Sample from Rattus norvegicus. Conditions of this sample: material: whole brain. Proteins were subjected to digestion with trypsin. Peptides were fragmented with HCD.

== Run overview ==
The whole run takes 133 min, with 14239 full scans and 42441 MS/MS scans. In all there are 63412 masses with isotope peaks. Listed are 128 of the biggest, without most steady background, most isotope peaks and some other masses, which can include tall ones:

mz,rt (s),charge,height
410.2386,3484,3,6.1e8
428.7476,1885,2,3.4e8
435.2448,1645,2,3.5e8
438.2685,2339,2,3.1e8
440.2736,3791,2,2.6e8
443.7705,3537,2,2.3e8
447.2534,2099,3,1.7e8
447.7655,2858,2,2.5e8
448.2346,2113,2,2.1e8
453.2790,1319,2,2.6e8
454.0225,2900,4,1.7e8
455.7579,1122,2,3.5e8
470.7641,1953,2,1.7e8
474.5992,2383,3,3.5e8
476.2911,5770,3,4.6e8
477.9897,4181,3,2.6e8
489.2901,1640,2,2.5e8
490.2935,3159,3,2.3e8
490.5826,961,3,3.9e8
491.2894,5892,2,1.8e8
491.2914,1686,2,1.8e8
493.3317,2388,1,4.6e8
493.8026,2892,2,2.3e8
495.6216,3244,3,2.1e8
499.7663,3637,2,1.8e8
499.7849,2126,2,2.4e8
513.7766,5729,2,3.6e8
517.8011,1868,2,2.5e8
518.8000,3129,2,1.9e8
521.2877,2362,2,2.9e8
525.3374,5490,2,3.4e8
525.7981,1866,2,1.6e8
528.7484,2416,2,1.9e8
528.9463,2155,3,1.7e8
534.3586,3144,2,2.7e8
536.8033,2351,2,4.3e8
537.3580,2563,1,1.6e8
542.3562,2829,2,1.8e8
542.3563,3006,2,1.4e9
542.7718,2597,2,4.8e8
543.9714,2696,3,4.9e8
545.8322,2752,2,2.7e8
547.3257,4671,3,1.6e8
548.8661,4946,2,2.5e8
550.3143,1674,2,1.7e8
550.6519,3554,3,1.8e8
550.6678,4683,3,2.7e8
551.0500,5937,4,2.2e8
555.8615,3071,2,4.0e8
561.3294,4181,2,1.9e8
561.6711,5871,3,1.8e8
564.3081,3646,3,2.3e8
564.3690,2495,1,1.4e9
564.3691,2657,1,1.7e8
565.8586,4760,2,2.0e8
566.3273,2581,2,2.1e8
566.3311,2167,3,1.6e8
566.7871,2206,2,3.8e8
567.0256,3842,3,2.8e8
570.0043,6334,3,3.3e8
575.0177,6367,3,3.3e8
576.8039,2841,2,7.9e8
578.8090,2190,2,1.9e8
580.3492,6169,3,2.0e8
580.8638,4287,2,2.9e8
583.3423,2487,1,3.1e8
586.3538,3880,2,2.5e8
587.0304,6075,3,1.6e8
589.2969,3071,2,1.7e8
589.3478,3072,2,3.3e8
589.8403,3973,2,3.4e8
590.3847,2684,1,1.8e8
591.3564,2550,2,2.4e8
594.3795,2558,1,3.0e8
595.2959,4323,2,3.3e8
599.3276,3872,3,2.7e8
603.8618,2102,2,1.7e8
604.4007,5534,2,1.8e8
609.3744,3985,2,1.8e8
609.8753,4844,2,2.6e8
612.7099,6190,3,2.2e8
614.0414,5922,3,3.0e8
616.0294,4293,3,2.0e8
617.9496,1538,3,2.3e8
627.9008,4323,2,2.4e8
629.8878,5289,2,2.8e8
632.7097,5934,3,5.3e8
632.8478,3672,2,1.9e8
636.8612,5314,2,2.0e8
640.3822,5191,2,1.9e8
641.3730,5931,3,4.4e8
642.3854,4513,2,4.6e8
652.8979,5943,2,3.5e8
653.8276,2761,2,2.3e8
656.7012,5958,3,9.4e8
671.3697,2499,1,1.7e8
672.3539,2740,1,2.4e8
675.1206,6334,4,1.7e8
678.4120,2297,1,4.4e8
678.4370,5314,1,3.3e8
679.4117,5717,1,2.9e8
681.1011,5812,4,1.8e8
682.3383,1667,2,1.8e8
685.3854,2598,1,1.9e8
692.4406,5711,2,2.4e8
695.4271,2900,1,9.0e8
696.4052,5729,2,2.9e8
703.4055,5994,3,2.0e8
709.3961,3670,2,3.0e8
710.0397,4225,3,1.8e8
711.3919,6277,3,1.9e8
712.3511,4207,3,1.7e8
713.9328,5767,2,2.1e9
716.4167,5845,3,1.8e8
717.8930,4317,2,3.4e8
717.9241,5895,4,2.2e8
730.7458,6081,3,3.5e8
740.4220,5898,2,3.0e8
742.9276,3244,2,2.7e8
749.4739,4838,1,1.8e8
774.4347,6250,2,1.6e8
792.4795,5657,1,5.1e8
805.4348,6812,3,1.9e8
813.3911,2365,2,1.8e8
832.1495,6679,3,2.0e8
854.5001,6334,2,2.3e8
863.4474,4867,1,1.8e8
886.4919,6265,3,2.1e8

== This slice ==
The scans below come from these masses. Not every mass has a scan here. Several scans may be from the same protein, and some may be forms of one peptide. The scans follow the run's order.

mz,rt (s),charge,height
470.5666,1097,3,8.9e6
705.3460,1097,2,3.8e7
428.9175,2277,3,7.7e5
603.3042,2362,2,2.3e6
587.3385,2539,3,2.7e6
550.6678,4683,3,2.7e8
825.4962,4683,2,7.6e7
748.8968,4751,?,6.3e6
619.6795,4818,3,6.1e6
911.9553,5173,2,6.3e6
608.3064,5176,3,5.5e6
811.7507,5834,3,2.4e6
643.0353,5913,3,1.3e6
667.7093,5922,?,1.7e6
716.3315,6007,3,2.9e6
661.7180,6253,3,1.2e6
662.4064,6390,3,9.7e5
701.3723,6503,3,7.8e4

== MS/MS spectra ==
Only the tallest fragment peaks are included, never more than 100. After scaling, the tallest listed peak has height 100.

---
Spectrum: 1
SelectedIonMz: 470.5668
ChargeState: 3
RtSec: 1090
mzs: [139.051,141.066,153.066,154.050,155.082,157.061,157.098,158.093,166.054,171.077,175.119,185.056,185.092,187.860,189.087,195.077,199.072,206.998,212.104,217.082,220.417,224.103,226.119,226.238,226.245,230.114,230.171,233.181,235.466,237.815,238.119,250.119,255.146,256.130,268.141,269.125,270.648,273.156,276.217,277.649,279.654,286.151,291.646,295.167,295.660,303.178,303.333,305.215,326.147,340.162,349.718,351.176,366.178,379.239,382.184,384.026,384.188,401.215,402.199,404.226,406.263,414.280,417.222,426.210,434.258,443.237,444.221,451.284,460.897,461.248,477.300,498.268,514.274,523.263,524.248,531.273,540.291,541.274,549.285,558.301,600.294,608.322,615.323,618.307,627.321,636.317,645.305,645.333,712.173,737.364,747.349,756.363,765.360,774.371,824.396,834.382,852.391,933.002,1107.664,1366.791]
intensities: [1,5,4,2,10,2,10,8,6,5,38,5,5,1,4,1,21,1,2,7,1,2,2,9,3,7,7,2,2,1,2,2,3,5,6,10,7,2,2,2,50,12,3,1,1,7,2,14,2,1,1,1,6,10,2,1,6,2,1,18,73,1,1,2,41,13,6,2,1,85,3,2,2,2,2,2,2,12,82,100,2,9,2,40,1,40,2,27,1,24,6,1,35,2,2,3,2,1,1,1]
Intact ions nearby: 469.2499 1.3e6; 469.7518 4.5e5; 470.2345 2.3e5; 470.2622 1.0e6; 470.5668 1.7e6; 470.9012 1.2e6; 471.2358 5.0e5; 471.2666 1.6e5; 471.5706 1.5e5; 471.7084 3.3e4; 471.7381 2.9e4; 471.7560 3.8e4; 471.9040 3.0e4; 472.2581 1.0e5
First choice: (tmtpro)-EDSESPGTQR
Certainty: high, 99%
Explained peaks: int. PG 155.082, int. SP-CO 157.098, y_1-NH3 158.093, y_1 175.119, int. SP 185.092, int. SE-CO 189.087, int. SE-H2O 199.072, int. TQ-H2O 212.104, int. SE 217.082, int. TQ 230.114, int. PGT-H2O 238.119, int. PGT 256.130, y_5-H2O++ 270.648, y_5++ 279.654, y_2-NH3 286.151, y_2 303.178, cleaved tag 305.215, int. PGTQ 384.188, y_3 404.226, a_1 406.263, b_1 434.258, y_4-H2O 443.237, y_4-NH3 444.221, y_4 461.248, b_2-H2O 531.273, y_5-H2O 540.291, y_5-NH3 541.274, b_2 549.285, y_5 558.301, a_3 608.322, b_3-H2O 618.307, y_6-H2O 627.321, b_3 636.317, y_6 645.333, a_4 737.364, b_4-H2O 747.349, y_7-H2O 756.363, b_4 765.360, y_7 774.371, a_5 824.396, b_5-H2O 834.382, b_5 852.391

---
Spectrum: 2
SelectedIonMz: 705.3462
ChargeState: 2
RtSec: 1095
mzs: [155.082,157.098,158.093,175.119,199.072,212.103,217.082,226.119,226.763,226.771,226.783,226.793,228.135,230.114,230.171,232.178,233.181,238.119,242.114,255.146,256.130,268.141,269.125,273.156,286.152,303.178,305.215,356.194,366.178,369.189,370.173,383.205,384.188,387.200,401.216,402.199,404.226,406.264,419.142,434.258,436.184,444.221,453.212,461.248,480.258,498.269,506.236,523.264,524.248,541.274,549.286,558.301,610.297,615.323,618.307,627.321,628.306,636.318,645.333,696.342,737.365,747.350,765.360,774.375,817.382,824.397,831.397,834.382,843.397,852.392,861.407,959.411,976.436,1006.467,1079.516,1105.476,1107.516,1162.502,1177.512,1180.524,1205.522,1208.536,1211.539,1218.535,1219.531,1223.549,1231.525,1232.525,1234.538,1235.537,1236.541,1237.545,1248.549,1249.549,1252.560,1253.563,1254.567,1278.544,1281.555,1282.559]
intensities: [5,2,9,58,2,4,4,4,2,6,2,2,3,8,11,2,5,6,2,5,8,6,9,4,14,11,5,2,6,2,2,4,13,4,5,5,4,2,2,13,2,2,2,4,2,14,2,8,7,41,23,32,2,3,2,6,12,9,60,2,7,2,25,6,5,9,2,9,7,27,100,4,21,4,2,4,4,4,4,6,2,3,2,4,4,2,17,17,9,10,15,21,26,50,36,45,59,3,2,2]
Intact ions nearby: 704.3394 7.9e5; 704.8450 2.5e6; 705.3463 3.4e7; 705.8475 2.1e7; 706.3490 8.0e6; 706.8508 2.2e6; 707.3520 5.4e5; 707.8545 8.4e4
Same neutral mass as scan 1, in a different charge state and at about the same time. Shared peaks include scan 1's b_5, y_1, y_2, y_3, y_4, y_5, y_6 and y_7.
First choice: (tmtpro)-EDSESPGTQR
Certainty: high, 99%
Explained peaks: int. PG 155.082, y_1-NH3 158.093, y_1 175.119, int. SE-H2O 199.072, int. TQ-H2O 212.103, int. SE 217.082, int. TQ 230.114, int. PGT-H2O 238.119, int. SPG 242.114, int. PGT 256.130, y_2-NH3 286.152, y_2 303.178, cleaved tag 305.215, int. PGTQ 384.188, y_3-NH3 387.200, y_3 404.226, a_1 406.264, int. DSES 419.142, b_1 434.258, y_4-NH3 444.221, y_4 461.248, y_5-NH3 541.274, b_2 549.286, y_5 558.301, b_3-H2O 618.307, y_6-H2O 627.321, y_6-NH3 628.306, b_3 636.318, y_6 645.333, parent-H2O++ 696.342, a_4 737.365, b_4-H2O 747.350, b_4 765.360, y_7 774.375, a_5 824.397, b_5-H2O 834.382, y_8-H2O 843.397, b_5 852.392, y_8 861.407, y_9-NH3 959.411, y_9 976.436, b_7 1006.467, a_8 1079.516, b_8 1107.516

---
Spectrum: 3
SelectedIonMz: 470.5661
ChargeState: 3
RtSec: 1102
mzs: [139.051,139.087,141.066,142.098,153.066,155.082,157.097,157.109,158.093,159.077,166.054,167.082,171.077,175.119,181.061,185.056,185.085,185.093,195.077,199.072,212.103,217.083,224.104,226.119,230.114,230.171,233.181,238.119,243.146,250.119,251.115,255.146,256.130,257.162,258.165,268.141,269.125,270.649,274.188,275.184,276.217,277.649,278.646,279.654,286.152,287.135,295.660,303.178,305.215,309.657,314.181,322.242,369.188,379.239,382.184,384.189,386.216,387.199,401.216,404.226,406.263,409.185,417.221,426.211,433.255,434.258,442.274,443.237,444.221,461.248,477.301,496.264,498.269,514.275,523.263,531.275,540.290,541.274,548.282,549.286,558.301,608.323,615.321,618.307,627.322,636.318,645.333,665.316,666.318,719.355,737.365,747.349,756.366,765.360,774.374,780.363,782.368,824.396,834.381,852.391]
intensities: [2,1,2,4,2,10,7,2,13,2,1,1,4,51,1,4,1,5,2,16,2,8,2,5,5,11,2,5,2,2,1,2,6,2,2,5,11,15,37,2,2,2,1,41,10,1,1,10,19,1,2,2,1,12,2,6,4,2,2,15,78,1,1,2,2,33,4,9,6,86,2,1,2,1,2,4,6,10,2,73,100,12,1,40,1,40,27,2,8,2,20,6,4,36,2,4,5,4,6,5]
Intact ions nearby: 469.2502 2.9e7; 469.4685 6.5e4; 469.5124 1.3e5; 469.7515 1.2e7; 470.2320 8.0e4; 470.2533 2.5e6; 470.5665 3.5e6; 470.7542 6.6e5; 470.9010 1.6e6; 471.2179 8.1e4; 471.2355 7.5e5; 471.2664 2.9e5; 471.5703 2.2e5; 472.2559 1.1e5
Same neutral mass as scan 2, at another charge and at about the same time. Recurring here: scan 2's b_5, y_1, y_2, y_3, y_4, y_5, y_6 and y_7.
First choice: (tmtpro)-EDSESPGTQR
Certainty: high, 99%
Explained peaks: int. GT-H2O 141.066, int. PG 155.082, int. SP-CO 157.097, y_1-H2O 157.109, y_1-NH3 158.093, int. GT 159.077, int. SP-H2O 167.082, y_1 175.119, int. SP 185.093, int. SE-H2O 199.072, int. TQ-H2O 212.103, int. SE 217.083, int. TQ 230.114, int. PGT-H2O 238.119, int. PGT 256.130, int. GTQ-H2O 269.125, y_5-H2O++ 270.649, y_5++ 279.654, y_2-NH3 286.152, int. GTQ 287.135, y_2 303.178, cleaved tag 305.215, int. PGTQ 384.189, y_3-H2O 386.216, y_3-NH3 387.199, y_3 404.226, a_1 406.263, b_1 434.258, y_4-H2O 443.237, y_4-NH3 444.221, y_4 461.248, b_2-H2O 531.275, y_5-H2O 540.290, y_5-NH3 541.274, b_2 549.286, y_5 558.301, a_3 608.323, b_3-H2O 618.307, y_6-H2O 627.322, b_3 636.318, y_6 645.333, a_4 737.365, b_4-H2O 747.349, y_7-H2O 756.366, b_4 765.360, y_7 774.374, a_5 824.396, b_5-H2O 834.381, b_5 852.391

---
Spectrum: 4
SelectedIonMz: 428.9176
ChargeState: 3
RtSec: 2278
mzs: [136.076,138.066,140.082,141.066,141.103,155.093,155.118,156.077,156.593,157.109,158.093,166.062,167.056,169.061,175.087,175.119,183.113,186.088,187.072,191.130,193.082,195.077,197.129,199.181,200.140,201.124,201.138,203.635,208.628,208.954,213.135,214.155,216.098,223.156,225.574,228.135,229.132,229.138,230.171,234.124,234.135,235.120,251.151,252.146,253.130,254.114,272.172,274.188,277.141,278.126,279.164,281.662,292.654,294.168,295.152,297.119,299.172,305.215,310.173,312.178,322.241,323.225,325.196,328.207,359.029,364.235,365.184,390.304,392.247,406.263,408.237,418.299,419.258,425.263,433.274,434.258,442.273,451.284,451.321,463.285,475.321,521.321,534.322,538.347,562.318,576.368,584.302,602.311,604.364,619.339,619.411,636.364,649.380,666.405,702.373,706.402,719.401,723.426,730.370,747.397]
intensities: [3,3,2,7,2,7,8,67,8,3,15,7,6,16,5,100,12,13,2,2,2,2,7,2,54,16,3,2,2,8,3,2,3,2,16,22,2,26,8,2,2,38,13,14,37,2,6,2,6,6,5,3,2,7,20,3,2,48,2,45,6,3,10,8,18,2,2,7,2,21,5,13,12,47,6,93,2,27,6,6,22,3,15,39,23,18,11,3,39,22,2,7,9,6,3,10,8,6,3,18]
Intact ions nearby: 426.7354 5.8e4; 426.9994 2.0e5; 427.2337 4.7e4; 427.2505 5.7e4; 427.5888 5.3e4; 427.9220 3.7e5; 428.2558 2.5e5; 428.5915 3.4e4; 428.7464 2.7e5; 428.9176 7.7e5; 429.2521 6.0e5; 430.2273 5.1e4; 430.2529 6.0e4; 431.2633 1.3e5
First choice: (tmtpro)-EQGQLLHR
Certainty: high, 99%
Explained peaks: y_2++ 156.593, y_1-H2O 157.109, y_1-NH3 158.093, y_1 175.119, int. QG 186.088, y_3++ 213.135, int. LH-CO 223.156, int. LH 251.151, y_2-H2O 294.168, y_2-NH3 295.152, int. GQL 299.172, cleaved tag 305.215, y_2 312.178, y_5-NH3++ 325.196, int. LLH 364.235, a_1 406.263, y_3-NH3 408.237, y_3 425.263, b_1 434.258, y_4-NH3 521.321, a_2 534.322, y_4 538.347, b_2 562.318, b_3-NH3 602.311, b_3 619.339, y_5-NH3 649.380, y_5 666.405, y_6-NH3 706.402, a_4 719.401, y_6 723.426, b_4-NH3 730.370, b_4 747.397

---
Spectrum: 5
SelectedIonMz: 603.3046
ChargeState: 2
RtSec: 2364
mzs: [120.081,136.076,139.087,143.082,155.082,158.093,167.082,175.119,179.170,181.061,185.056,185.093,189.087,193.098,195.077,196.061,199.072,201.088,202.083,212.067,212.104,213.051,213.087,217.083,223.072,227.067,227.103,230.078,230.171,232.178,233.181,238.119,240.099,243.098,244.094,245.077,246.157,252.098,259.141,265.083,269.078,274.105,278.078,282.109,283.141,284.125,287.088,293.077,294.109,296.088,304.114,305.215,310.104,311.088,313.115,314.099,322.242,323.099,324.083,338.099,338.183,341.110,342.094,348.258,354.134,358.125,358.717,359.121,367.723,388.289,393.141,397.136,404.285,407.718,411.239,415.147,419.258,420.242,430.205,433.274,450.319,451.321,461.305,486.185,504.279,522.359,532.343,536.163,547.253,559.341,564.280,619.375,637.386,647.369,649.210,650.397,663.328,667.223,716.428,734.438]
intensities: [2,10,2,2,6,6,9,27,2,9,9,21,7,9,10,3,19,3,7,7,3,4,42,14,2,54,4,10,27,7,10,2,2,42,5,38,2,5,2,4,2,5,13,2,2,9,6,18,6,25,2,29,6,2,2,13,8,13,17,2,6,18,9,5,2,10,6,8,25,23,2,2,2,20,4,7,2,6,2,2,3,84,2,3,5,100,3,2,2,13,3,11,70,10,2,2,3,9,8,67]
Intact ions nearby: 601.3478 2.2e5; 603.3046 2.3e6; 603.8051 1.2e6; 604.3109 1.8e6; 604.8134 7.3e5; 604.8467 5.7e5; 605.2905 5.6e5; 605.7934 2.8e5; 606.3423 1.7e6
First choice: (ac)-AEDNPDAK(tmtpro)
Certainty: medium, 80%
Lower-ranked matches: anything else, very low, 20%
Explained peaks: b_2 243.098, int. PDA 284.125, cleaved tag 305.215, int. EDN-H2O 341.110, b_3 358.125, y_4-H2O++ 358.717, int. EDN 359.121, y_4++ 367.723, y_1 451.321, y_2 522.359, y_3-H2O 619.375, y_3 637.386, b_6-NH3 667.223, y_4-H2O 716.428, y_4 734.438

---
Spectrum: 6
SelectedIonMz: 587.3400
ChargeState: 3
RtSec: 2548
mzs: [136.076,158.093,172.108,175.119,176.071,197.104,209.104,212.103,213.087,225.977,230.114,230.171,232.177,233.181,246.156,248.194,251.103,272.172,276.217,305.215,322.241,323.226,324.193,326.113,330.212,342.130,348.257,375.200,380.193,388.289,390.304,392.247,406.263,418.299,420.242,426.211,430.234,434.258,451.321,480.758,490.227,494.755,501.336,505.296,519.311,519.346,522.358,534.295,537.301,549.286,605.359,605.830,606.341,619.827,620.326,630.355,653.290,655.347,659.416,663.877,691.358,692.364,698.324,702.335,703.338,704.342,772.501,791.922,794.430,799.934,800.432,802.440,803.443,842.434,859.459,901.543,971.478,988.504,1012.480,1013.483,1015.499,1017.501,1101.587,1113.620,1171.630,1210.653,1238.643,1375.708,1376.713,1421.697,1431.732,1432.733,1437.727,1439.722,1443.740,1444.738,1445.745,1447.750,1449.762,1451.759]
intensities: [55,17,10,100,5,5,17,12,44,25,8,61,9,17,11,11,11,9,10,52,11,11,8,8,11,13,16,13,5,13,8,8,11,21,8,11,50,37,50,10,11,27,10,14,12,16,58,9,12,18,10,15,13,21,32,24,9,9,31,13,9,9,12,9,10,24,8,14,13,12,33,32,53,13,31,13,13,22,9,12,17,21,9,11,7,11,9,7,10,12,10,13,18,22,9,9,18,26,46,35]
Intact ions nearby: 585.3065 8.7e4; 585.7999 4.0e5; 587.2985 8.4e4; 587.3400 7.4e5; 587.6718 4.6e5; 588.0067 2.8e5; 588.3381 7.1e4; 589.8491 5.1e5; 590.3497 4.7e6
First choice: (tmtpro)-EGRPDEIHAK(tmtpro)
Certainty: high, 99%
Explained peaks: cleaved tag 305.215, b_3++ 324.193, y_3++ 330.212, int. PDE 342.130, int. EIH 380.193, a_1 406.263, int. GRPD 426.211, b_5++ 430.234, b_1 434.258, y_1 451.321, b_6++ 494.755, y_2 522.358, b_8++ 619.827, b_8++ iso1 620.326, b_3-NH3 630.355, b_9++ 655.347, y_3 659.416, y_9++ 663.877, y_4 772.501, b_5-NH3 842.434, b_5 859.459, y_5 901.543, b_6-NH3 971.478, b_6 988.504, b_7 1101.587, y_7 1113.620, a_8 1210.653, b_8 1238.643

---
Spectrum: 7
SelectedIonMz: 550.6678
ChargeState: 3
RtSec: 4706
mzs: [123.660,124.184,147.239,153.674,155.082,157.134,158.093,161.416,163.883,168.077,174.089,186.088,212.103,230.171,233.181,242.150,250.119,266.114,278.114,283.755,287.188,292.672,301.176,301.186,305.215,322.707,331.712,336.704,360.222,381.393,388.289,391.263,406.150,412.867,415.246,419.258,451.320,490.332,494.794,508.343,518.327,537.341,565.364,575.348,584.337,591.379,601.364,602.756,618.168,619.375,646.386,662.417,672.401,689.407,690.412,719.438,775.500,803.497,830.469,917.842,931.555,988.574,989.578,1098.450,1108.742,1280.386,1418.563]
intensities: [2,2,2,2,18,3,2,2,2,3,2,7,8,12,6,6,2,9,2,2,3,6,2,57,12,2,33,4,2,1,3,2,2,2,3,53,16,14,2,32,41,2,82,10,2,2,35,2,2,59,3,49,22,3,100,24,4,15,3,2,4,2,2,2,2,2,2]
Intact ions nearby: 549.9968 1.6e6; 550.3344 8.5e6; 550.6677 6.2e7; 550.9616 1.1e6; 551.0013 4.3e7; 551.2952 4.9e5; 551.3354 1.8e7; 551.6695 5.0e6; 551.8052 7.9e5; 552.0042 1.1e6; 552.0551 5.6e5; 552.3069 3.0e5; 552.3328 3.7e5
First choice: (tmtpro)-NVTAIQGPGGK(tmtpro)
Certainty: high, 99%
Explained peaks: int. GP 155.082, int. QG-CO 158.093, int. QG 186.088, int. GPG 212.103, int. IQ 242.150, cleaved tag 305.215, y_4++ 331.712, y_5++ 360.222, a_1 391.263, b_1 419.258, y_1 451.320, a_2 490.332, y_2 508.343, b_2 518.327, y_3 565.364, a_3 591.379, b_3-H2O 601.364, b_3 619.375, y_4 662.417, b_4-H2O 672.401, b_4 690.412, y_5 719.438, a_5 775.500, b_5 803.497, y_6-NH3 830.469, b_6 931.555, b_7 988.574, b_7 iso1 989.578

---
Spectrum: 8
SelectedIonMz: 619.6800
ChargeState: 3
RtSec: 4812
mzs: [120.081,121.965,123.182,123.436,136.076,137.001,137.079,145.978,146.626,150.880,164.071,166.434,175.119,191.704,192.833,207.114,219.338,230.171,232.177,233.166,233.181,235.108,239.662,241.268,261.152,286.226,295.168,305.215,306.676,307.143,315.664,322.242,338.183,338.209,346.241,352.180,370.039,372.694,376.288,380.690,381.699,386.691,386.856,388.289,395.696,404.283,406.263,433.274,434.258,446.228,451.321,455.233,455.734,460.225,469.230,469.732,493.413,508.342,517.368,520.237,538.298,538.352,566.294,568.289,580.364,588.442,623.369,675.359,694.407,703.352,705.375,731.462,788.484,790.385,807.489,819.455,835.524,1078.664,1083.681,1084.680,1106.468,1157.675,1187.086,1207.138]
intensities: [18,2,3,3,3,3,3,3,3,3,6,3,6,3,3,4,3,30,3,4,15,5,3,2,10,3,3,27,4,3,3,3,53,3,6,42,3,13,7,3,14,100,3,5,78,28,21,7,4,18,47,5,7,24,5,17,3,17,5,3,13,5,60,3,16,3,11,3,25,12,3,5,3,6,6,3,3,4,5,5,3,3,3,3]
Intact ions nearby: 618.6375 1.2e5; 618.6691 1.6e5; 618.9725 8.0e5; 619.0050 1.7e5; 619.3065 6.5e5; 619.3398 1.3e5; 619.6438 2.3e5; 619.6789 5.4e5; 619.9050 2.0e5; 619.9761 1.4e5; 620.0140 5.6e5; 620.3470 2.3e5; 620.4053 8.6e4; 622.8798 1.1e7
First choice: (tmtpro)-TC(cam)HSFIINEK(tmtpro)
Certainty: high, 99%
Explained peaks: imm. F 120.081, int. SF-CO 207.114, int. SF 235.108, cleaved tag 305.215, b_3++ 352.180, b_4-H2O++ 386.691, b_4++ 395.696, b_1 406.263, y_1 451.321, b_5-H2O++ 460.225, b_5++ 469.230, a_2 538.298, b_2 566.294, y_2 580.364, a_3 675.359, y_3 694.407, b_3 703.352, b_4 790.385, y_4 807.489

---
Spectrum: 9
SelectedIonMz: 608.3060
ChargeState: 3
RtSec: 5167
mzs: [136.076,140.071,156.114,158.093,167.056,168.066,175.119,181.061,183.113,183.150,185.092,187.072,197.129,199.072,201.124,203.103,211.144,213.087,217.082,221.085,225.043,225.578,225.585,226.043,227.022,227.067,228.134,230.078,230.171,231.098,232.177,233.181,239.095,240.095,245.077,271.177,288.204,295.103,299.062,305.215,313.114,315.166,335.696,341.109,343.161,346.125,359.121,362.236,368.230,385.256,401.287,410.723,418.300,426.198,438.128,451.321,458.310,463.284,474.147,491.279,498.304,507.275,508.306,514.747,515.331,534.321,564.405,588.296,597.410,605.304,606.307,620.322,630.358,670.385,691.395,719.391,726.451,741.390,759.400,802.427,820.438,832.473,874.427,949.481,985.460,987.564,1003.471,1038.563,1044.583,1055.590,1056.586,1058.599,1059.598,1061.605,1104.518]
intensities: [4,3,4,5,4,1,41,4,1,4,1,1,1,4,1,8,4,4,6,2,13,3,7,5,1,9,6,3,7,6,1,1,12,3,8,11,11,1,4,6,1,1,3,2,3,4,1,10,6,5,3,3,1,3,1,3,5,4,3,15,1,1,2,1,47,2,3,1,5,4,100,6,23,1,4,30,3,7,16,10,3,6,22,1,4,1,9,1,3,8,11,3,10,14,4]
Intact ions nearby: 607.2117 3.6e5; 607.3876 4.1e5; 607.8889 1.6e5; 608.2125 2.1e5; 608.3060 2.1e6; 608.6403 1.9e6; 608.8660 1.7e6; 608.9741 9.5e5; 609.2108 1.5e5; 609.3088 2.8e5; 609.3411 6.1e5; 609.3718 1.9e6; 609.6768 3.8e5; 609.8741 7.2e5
First choice: (tmtpro)-GEDLTEDEDGGIIR
Certainty: high, 99%
Explained peaks: y_1-NH3 158.093, y_1 175.119, int. TE-CO 203.103, int. TE-H2O 213.087, int. ED-CO 217.082, int. ED-H2O 227.067, int. GGI 228.134, int. DGG 230.078, int. TE 231.098, int. ED 245.077, y_2-NH3 271.177, y_2 288.204, cleaved tag 305.215, int. DGGI 343.161, int. TED 346.125, int. EDGG 359.121, b_1 362.236, y_3 401.287, y_4 458.310, a_2 463.284, b_2 491.279, y_5-NH3 498.304, y_5 515.331, b_3-H2O 588.296, b_3 606.307, y_6 630.358, a_4 691.395, b_4 719.391, y_7-H2O 741.390, y_7 759.400, b_5-H2O 802.427, b_5 820.438, y_8 874.427, b_6 949.481, y_9-H2O 985.460, y_9 1003.471, y_10 1104.518

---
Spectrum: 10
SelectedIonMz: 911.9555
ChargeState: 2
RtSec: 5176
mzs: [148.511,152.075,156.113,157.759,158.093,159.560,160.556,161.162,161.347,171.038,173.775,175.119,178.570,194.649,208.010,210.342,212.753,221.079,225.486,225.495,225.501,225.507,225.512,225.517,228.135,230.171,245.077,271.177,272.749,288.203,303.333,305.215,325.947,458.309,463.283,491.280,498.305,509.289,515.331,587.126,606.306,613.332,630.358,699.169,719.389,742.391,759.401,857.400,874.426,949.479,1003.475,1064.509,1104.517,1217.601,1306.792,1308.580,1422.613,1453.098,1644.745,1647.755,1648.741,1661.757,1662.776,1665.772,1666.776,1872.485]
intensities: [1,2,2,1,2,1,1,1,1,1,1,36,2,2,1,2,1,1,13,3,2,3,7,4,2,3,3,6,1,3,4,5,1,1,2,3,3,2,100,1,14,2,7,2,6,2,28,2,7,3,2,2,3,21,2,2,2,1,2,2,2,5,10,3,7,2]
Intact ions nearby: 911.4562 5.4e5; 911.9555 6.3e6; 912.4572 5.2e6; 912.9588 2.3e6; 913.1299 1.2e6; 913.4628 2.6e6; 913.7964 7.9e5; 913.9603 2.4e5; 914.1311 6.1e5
The same neutral mass as scan 9, at another charge and at about the same time. Shared peaks include that scan's y_2, y_4, y_5, y_6, y_7, y_8, y_9 and y_10.
First choice: (tmtpro)-GEDLTEDEDGGIIR
Certainty: high, 99%
Explained peaks: y_1-NH3 158.093, y_1 175.119, int. GGI 228.135, int. ED 245.077, y_2-NH3 271.177, y_2 288.203, cleaved tag 305.215, y_4 458.309, a_2 463.283, b_2 491.280, y_5-NH3 498.305, y_5 515.331, b_3 606.306, y_6-NH3 613.332, y_6 630.358, b_4 719.389, y_7 759.401, y_8-NH3 857.400, y_8 874.426, b_6 949.479, y_9 1003.475, b_7 1064.509, y_10 1104.517, y_11 1217.601, b_9 1308.580, b_11 1422.613

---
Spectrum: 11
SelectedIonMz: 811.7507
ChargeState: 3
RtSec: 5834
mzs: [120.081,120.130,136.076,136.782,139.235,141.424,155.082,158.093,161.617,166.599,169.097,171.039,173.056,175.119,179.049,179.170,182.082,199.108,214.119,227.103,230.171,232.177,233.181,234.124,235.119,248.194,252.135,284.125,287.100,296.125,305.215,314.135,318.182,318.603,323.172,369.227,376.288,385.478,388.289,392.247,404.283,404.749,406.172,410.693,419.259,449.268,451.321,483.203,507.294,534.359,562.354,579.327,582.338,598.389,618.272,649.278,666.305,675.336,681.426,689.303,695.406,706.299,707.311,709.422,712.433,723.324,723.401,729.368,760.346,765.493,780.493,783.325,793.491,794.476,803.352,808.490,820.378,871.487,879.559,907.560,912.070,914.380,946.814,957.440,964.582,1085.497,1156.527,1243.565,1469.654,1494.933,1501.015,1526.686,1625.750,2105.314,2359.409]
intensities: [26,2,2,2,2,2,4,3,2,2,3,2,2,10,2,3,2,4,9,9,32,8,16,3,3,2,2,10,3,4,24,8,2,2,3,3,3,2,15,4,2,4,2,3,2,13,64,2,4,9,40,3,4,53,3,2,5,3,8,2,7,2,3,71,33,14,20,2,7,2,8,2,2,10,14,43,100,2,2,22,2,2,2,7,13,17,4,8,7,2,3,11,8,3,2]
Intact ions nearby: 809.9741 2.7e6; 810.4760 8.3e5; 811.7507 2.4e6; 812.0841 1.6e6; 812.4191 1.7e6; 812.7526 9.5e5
First choice: (tmtpro)-SGLFVVGPESAGAHPGPAC(cam)YR
Certainty: high, 99%
Explained peaks: imm. F 120.081, imm. Y 136.076, int. GP 155.082, y_1-NH3 158.093, int. PA 169.097, y_1 175.119, int. PE-CO 199.108, int. PE 227.103, int. HP 235.119, int. PGP 252.135, int. GPE 284.125, int. PES-H2O 296.125, cleaved tag 305.215, int. PES 314.135, int. GLF 318.182, int. PGPA 323.172, b_1 392.247, y_7++ 410.693, b_2 449.268, int. PGPAC(cam) 483.203, a_3 534.359, b_3 562.354, y_5-NH3 649.278, y_5 666.305, a_4 681.426, y_6-NH3 706.299, b_4 709.422, y_6 723.324, a_5 780.493, y_7-NH3 803.352, b_5 808.490, y_7 820.378, a_6 879.559, b_6 907.560, y_8 957.440, b_7 964.582, y_10 1085.497, y_11 1156.527, y_12 1243.565, y_14 1469.654, y_15 1526.686, y_16 1625.750

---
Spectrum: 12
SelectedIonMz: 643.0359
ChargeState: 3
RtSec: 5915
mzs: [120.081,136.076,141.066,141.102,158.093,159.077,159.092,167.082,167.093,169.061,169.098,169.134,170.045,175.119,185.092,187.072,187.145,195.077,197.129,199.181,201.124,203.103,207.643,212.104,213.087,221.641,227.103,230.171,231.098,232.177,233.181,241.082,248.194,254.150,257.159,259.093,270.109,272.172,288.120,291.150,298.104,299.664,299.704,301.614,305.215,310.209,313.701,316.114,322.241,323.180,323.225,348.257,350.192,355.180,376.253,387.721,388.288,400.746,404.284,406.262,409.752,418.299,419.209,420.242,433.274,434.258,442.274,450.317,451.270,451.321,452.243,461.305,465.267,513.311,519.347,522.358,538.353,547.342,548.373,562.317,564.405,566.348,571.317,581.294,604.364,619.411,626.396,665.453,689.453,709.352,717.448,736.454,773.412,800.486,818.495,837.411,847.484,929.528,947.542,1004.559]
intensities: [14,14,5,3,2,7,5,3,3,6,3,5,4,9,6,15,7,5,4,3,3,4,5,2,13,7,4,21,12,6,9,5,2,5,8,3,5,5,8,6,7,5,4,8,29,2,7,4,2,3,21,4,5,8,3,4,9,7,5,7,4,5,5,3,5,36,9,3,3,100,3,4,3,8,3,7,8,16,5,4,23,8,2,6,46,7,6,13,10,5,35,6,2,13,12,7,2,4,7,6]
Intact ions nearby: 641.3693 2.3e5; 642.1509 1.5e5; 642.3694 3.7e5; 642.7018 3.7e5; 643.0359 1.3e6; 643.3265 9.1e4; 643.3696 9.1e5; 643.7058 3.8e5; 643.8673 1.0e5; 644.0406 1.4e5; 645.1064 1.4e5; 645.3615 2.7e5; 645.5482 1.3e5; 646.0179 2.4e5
First choice: (tmtpro)-ELGLTEGEETIK(tmtpro)
Certainty: high, 99%
Explained peaks: int. TEG-H2O 270.109, int. TEG 288.120, int. EGE-H2O 298.104, cleaved tag 305.215, int. EGE 316.114, a_1 406.262, b_1 434.258, y_1 451.321, a_2 519.347, b_2 547.342, y_2 564.405, b_3 604.364, y_3 665.453, a_4 689.453, b_4 717.448, b_5-H2O 800.486, b_5 818.495, b_6-H2O 929.528, b_6 947.542, b_7 1004.559

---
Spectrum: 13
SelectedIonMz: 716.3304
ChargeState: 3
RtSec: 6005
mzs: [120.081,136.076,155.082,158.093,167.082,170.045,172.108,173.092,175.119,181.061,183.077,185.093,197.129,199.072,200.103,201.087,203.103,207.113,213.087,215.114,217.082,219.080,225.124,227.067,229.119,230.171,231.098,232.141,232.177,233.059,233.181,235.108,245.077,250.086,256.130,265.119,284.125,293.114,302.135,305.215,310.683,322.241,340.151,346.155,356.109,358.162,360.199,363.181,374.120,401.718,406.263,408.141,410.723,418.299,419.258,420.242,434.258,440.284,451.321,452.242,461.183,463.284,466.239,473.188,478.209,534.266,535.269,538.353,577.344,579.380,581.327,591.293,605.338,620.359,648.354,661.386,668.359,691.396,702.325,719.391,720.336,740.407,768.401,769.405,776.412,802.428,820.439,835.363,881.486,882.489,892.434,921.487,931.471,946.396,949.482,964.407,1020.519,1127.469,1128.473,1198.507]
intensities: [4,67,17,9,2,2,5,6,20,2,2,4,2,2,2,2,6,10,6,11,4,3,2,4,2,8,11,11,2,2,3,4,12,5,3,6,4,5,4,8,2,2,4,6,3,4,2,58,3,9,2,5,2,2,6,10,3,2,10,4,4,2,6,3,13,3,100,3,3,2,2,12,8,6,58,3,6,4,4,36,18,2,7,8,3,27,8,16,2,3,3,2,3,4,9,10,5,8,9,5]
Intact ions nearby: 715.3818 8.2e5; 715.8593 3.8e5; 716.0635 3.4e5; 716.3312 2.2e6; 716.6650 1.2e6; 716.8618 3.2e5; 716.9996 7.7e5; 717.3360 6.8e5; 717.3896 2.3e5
First choice: (tmtpro)-DDIATEAYEDELDMGR
Certainty: high, 99%
Explained peaks: imm. Y 136.076, int. AT-H2O 155.082, y_1-NH3 158.093, int. AT 173.092, y_1 175.119, int. EA-H2O 183.077, int. EA 201.087, int. AY-CO 207.113, y_2-NH3 215.114, int. ED-CO 217.082, int. ED-H2O 227.067, int. DI 229.119, y_4-NH3++ 231.098, y_2 232.141, int. AY 235.108, int. ED 245.077, int. YE-CO 265.119, int. ATE-H2O 284.125, int. YE 293.114, int. ATE 302.135, cleaved tag 305.215, int. DEL-H2O 340.151, y_3-NH3 346.155, int. EDE-H2O 356.109, int. DEL 358.162, y_3 363.181, int. EDE 374.120, int. YED 408.141, b_1 420.242, y_4-NH3 461.183, int. DELD 473.188, y_4 478.209, b_2 535.269, y_5 591.293, a_3 620.359, b_3 648.354, a_4 691.396, y_6-H2O 702.325, b_4 719.391, y_6 720.336, b_5-H2O 802.428, b_5 820.439, y_7 835.363, a_6 921.487, b_6-H2O 931.471, y_8-H2O 946.396, b_6 949.482, y_8 964.407, b_7 1020.519, y_9 1127.469, y_9 iso1 1128.473, y_10 1198.507

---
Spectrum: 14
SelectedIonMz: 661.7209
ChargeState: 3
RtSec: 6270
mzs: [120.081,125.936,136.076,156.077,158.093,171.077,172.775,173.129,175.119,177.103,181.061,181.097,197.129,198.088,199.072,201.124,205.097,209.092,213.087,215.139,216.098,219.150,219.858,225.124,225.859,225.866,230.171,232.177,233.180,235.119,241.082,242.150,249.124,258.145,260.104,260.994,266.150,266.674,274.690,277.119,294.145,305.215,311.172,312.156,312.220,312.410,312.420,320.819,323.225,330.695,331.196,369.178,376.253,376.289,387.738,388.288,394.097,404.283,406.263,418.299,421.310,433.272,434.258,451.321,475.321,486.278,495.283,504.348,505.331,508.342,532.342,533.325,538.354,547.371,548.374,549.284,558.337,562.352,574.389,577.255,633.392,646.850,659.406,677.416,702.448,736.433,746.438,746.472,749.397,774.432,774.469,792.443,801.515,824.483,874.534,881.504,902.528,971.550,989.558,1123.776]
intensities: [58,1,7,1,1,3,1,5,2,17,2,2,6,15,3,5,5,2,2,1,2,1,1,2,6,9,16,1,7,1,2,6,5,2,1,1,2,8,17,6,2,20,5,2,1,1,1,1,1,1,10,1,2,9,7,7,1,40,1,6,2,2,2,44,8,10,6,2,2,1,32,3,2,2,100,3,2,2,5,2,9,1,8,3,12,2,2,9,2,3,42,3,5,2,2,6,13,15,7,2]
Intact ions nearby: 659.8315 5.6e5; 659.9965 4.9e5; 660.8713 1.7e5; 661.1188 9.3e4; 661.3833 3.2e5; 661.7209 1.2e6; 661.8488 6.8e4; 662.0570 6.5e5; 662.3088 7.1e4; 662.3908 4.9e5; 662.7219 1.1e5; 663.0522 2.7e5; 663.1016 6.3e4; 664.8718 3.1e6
First choice: (tmtpro)-VQELQSLGFEPK(tmtpro)
Certainty: high, 99%
Explained peaks: imm. F 120.081, int. SL-CO 173.129, int. GF-CO 177.103, int. QS-H2O 198.088, int. SL 201.124, int. GF 205.097, int. QS 216.098, int. LQ 242.150, int. FE-CO 249.124, int. SLG 258.145, y_2++ 274.690, int. FE 277.119, cleaved tag 305.215, y_3-NH3++ 330.695, a_1 376.289, b_1 404.283, y_1 451.321, a_2 504.348, b_2 532.342, y_2 548.374, a_3 633.392, y_3-H2O 659.406, y_3 677.416, a_4 746.472, b_4 774.469, y_4 824.483, a_5 874.534, y_5 881.504, b_5 902.528, b_6-H2O 971.550, b_6 989.558

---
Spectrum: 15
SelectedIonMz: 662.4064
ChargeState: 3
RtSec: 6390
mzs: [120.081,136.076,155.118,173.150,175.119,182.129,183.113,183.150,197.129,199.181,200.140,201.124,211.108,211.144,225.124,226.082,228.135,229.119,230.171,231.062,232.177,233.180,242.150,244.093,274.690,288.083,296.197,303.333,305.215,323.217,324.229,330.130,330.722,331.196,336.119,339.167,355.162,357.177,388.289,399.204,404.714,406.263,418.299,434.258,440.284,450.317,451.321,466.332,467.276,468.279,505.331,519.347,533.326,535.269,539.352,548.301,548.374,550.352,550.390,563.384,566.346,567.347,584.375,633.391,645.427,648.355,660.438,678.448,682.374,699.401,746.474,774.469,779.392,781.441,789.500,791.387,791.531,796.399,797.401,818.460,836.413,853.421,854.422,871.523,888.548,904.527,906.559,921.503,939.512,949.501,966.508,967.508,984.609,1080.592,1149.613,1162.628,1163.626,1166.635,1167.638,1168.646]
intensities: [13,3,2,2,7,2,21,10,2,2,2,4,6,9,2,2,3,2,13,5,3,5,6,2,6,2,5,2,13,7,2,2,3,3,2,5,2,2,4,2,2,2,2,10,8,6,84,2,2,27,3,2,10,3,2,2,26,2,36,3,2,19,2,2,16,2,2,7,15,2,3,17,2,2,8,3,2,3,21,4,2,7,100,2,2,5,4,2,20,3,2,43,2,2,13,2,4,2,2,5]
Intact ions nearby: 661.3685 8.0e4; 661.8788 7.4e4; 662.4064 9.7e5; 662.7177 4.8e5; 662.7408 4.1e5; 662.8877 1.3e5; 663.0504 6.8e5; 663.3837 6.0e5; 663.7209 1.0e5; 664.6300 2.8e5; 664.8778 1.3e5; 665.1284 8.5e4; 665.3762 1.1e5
First choice: (tmtpro)-EVQLPLLQDPPK(tmtpro)
Certainty: high, 99%
Explained peaks: y_2++ 274.690, cleaved tag 305.215, y_3++ 323.217, int. LPL 324.229, int. LQD 357.177, a_1 406.263, b_1 434.258, y_1 451.321, a_2 505.331, b_2 533.326, y_2 548.374, a_3 633.391, y_3 645.427, a_4 746.474, b_4 774.469, b_5 871.523, b_6 984.609

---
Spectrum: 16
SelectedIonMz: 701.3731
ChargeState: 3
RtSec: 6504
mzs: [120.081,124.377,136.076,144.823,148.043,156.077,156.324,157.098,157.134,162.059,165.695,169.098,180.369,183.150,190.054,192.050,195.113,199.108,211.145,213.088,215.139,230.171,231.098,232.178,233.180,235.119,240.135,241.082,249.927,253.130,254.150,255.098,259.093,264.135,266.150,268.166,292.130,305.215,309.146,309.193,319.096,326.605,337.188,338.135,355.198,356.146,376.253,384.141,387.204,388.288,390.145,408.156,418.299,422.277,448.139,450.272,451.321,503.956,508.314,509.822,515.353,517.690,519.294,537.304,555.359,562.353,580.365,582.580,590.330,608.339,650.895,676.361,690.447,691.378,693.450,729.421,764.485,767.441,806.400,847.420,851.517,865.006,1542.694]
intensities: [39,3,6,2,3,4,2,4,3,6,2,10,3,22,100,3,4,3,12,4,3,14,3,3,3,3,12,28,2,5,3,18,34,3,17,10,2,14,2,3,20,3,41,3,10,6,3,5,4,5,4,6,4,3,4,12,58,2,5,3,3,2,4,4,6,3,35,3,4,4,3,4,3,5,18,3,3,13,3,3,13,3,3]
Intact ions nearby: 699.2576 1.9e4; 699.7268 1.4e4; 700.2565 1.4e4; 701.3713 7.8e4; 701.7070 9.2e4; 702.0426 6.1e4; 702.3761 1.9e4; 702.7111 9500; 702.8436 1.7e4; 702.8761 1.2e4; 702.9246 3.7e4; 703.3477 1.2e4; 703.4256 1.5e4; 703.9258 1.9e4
First choice: (ac)-M(ox)EEPLGSPPAALSALEK(tmtpro)
Certainty: high, 99%
Explained peaks: a_1 162.059, b_1 190.054, int. PAA 240.135, b_2-CH4SO 255.098, int. PPA 266.150, int. PLG 268.166, cleaved tag 305.215, b_2 319.096, int. PPAA 337.188, int. EEP-H2O 338.135, int. PLGS 355.198, int. EEP 356.146, b_3-CH4SO 384.141, b_3 448.139, int. PPAAL 450.272, y_1 451.321, int. PPAALS 537.304, y_2-H2O 562.353, y_2 580.365, y_10++ 650.895, y_3 693.450, y_4 764.485, y_5 851.517

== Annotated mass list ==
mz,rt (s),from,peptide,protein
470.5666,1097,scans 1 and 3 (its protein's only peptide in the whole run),(tmtpro)-EDSESPGTQR,Jpt1 (rests on one peptide)
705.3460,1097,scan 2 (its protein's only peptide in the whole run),(tmtpro)-EDSESPGTQR,Jpt1 (rests on one peptide)
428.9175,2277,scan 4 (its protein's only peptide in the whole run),(tmtpro)-EQGQLLHR,Arhgef40 (rests on one peptide)
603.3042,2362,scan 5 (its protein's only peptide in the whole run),(ac)-AEDNPDAK(tmtpro) (uncertain),"Rfx5, if the peptide is right (rests on one peptide)"
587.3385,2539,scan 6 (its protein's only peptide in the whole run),(tmtpro)-EGRPDEIHAK(tmtpro),Apool (rests on one peptide)
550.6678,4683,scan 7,(tmtpro)-NVTAIQGPGGK(tmtpro),Idh3a
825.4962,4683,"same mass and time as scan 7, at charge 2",(tmtpro)-NVTAIQGPGGK(tmtpro),Idh3a
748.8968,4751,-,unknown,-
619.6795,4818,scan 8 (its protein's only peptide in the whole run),(tmtpro)-TC(cam)HSFIINEK(tmtpro),Eif3c (rests on one peptide)
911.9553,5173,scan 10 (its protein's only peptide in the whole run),(tmtpro)-GEDLTEDEDGGIIR,Fkbp4 (rests on one peptide)
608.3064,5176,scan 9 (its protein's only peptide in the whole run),(tmtpro)-GEDLTEDEDGGIIR,Fkbp4 (rests on one peptide)
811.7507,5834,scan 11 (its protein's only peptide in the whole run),(tmtpro)-SGLFVVGPESAGAHPGPAC(cam)YR,Oplah (rests on one peptide)
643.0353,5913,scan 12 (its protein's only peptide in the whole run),(tmtpro)-ELGLTEGEETIK(tmtpro),Syne2 (rests on one peptide)
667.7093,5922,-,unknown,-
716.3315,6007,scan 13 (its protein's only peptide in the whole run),(tmtpro)-DDIATEAYEDELDMGR,Gpr158 (rests on one peptide)
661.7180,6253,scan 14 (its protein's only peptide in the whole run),(tmtpro)-VQELQSLGFEPK(tmtpro),Rnf31 (rests on one peptide)
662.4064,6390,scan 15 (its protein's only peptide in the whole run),(tmtpro)-EVQLPLLQDPPK(tmtpro),Zfp512b (rests on one peptide)
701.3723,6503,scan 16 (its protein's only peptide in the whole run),(ac)-M(ox)EEPLGSPPAALSALEK(tmtpro),Rilpl1 (rests on one peptide)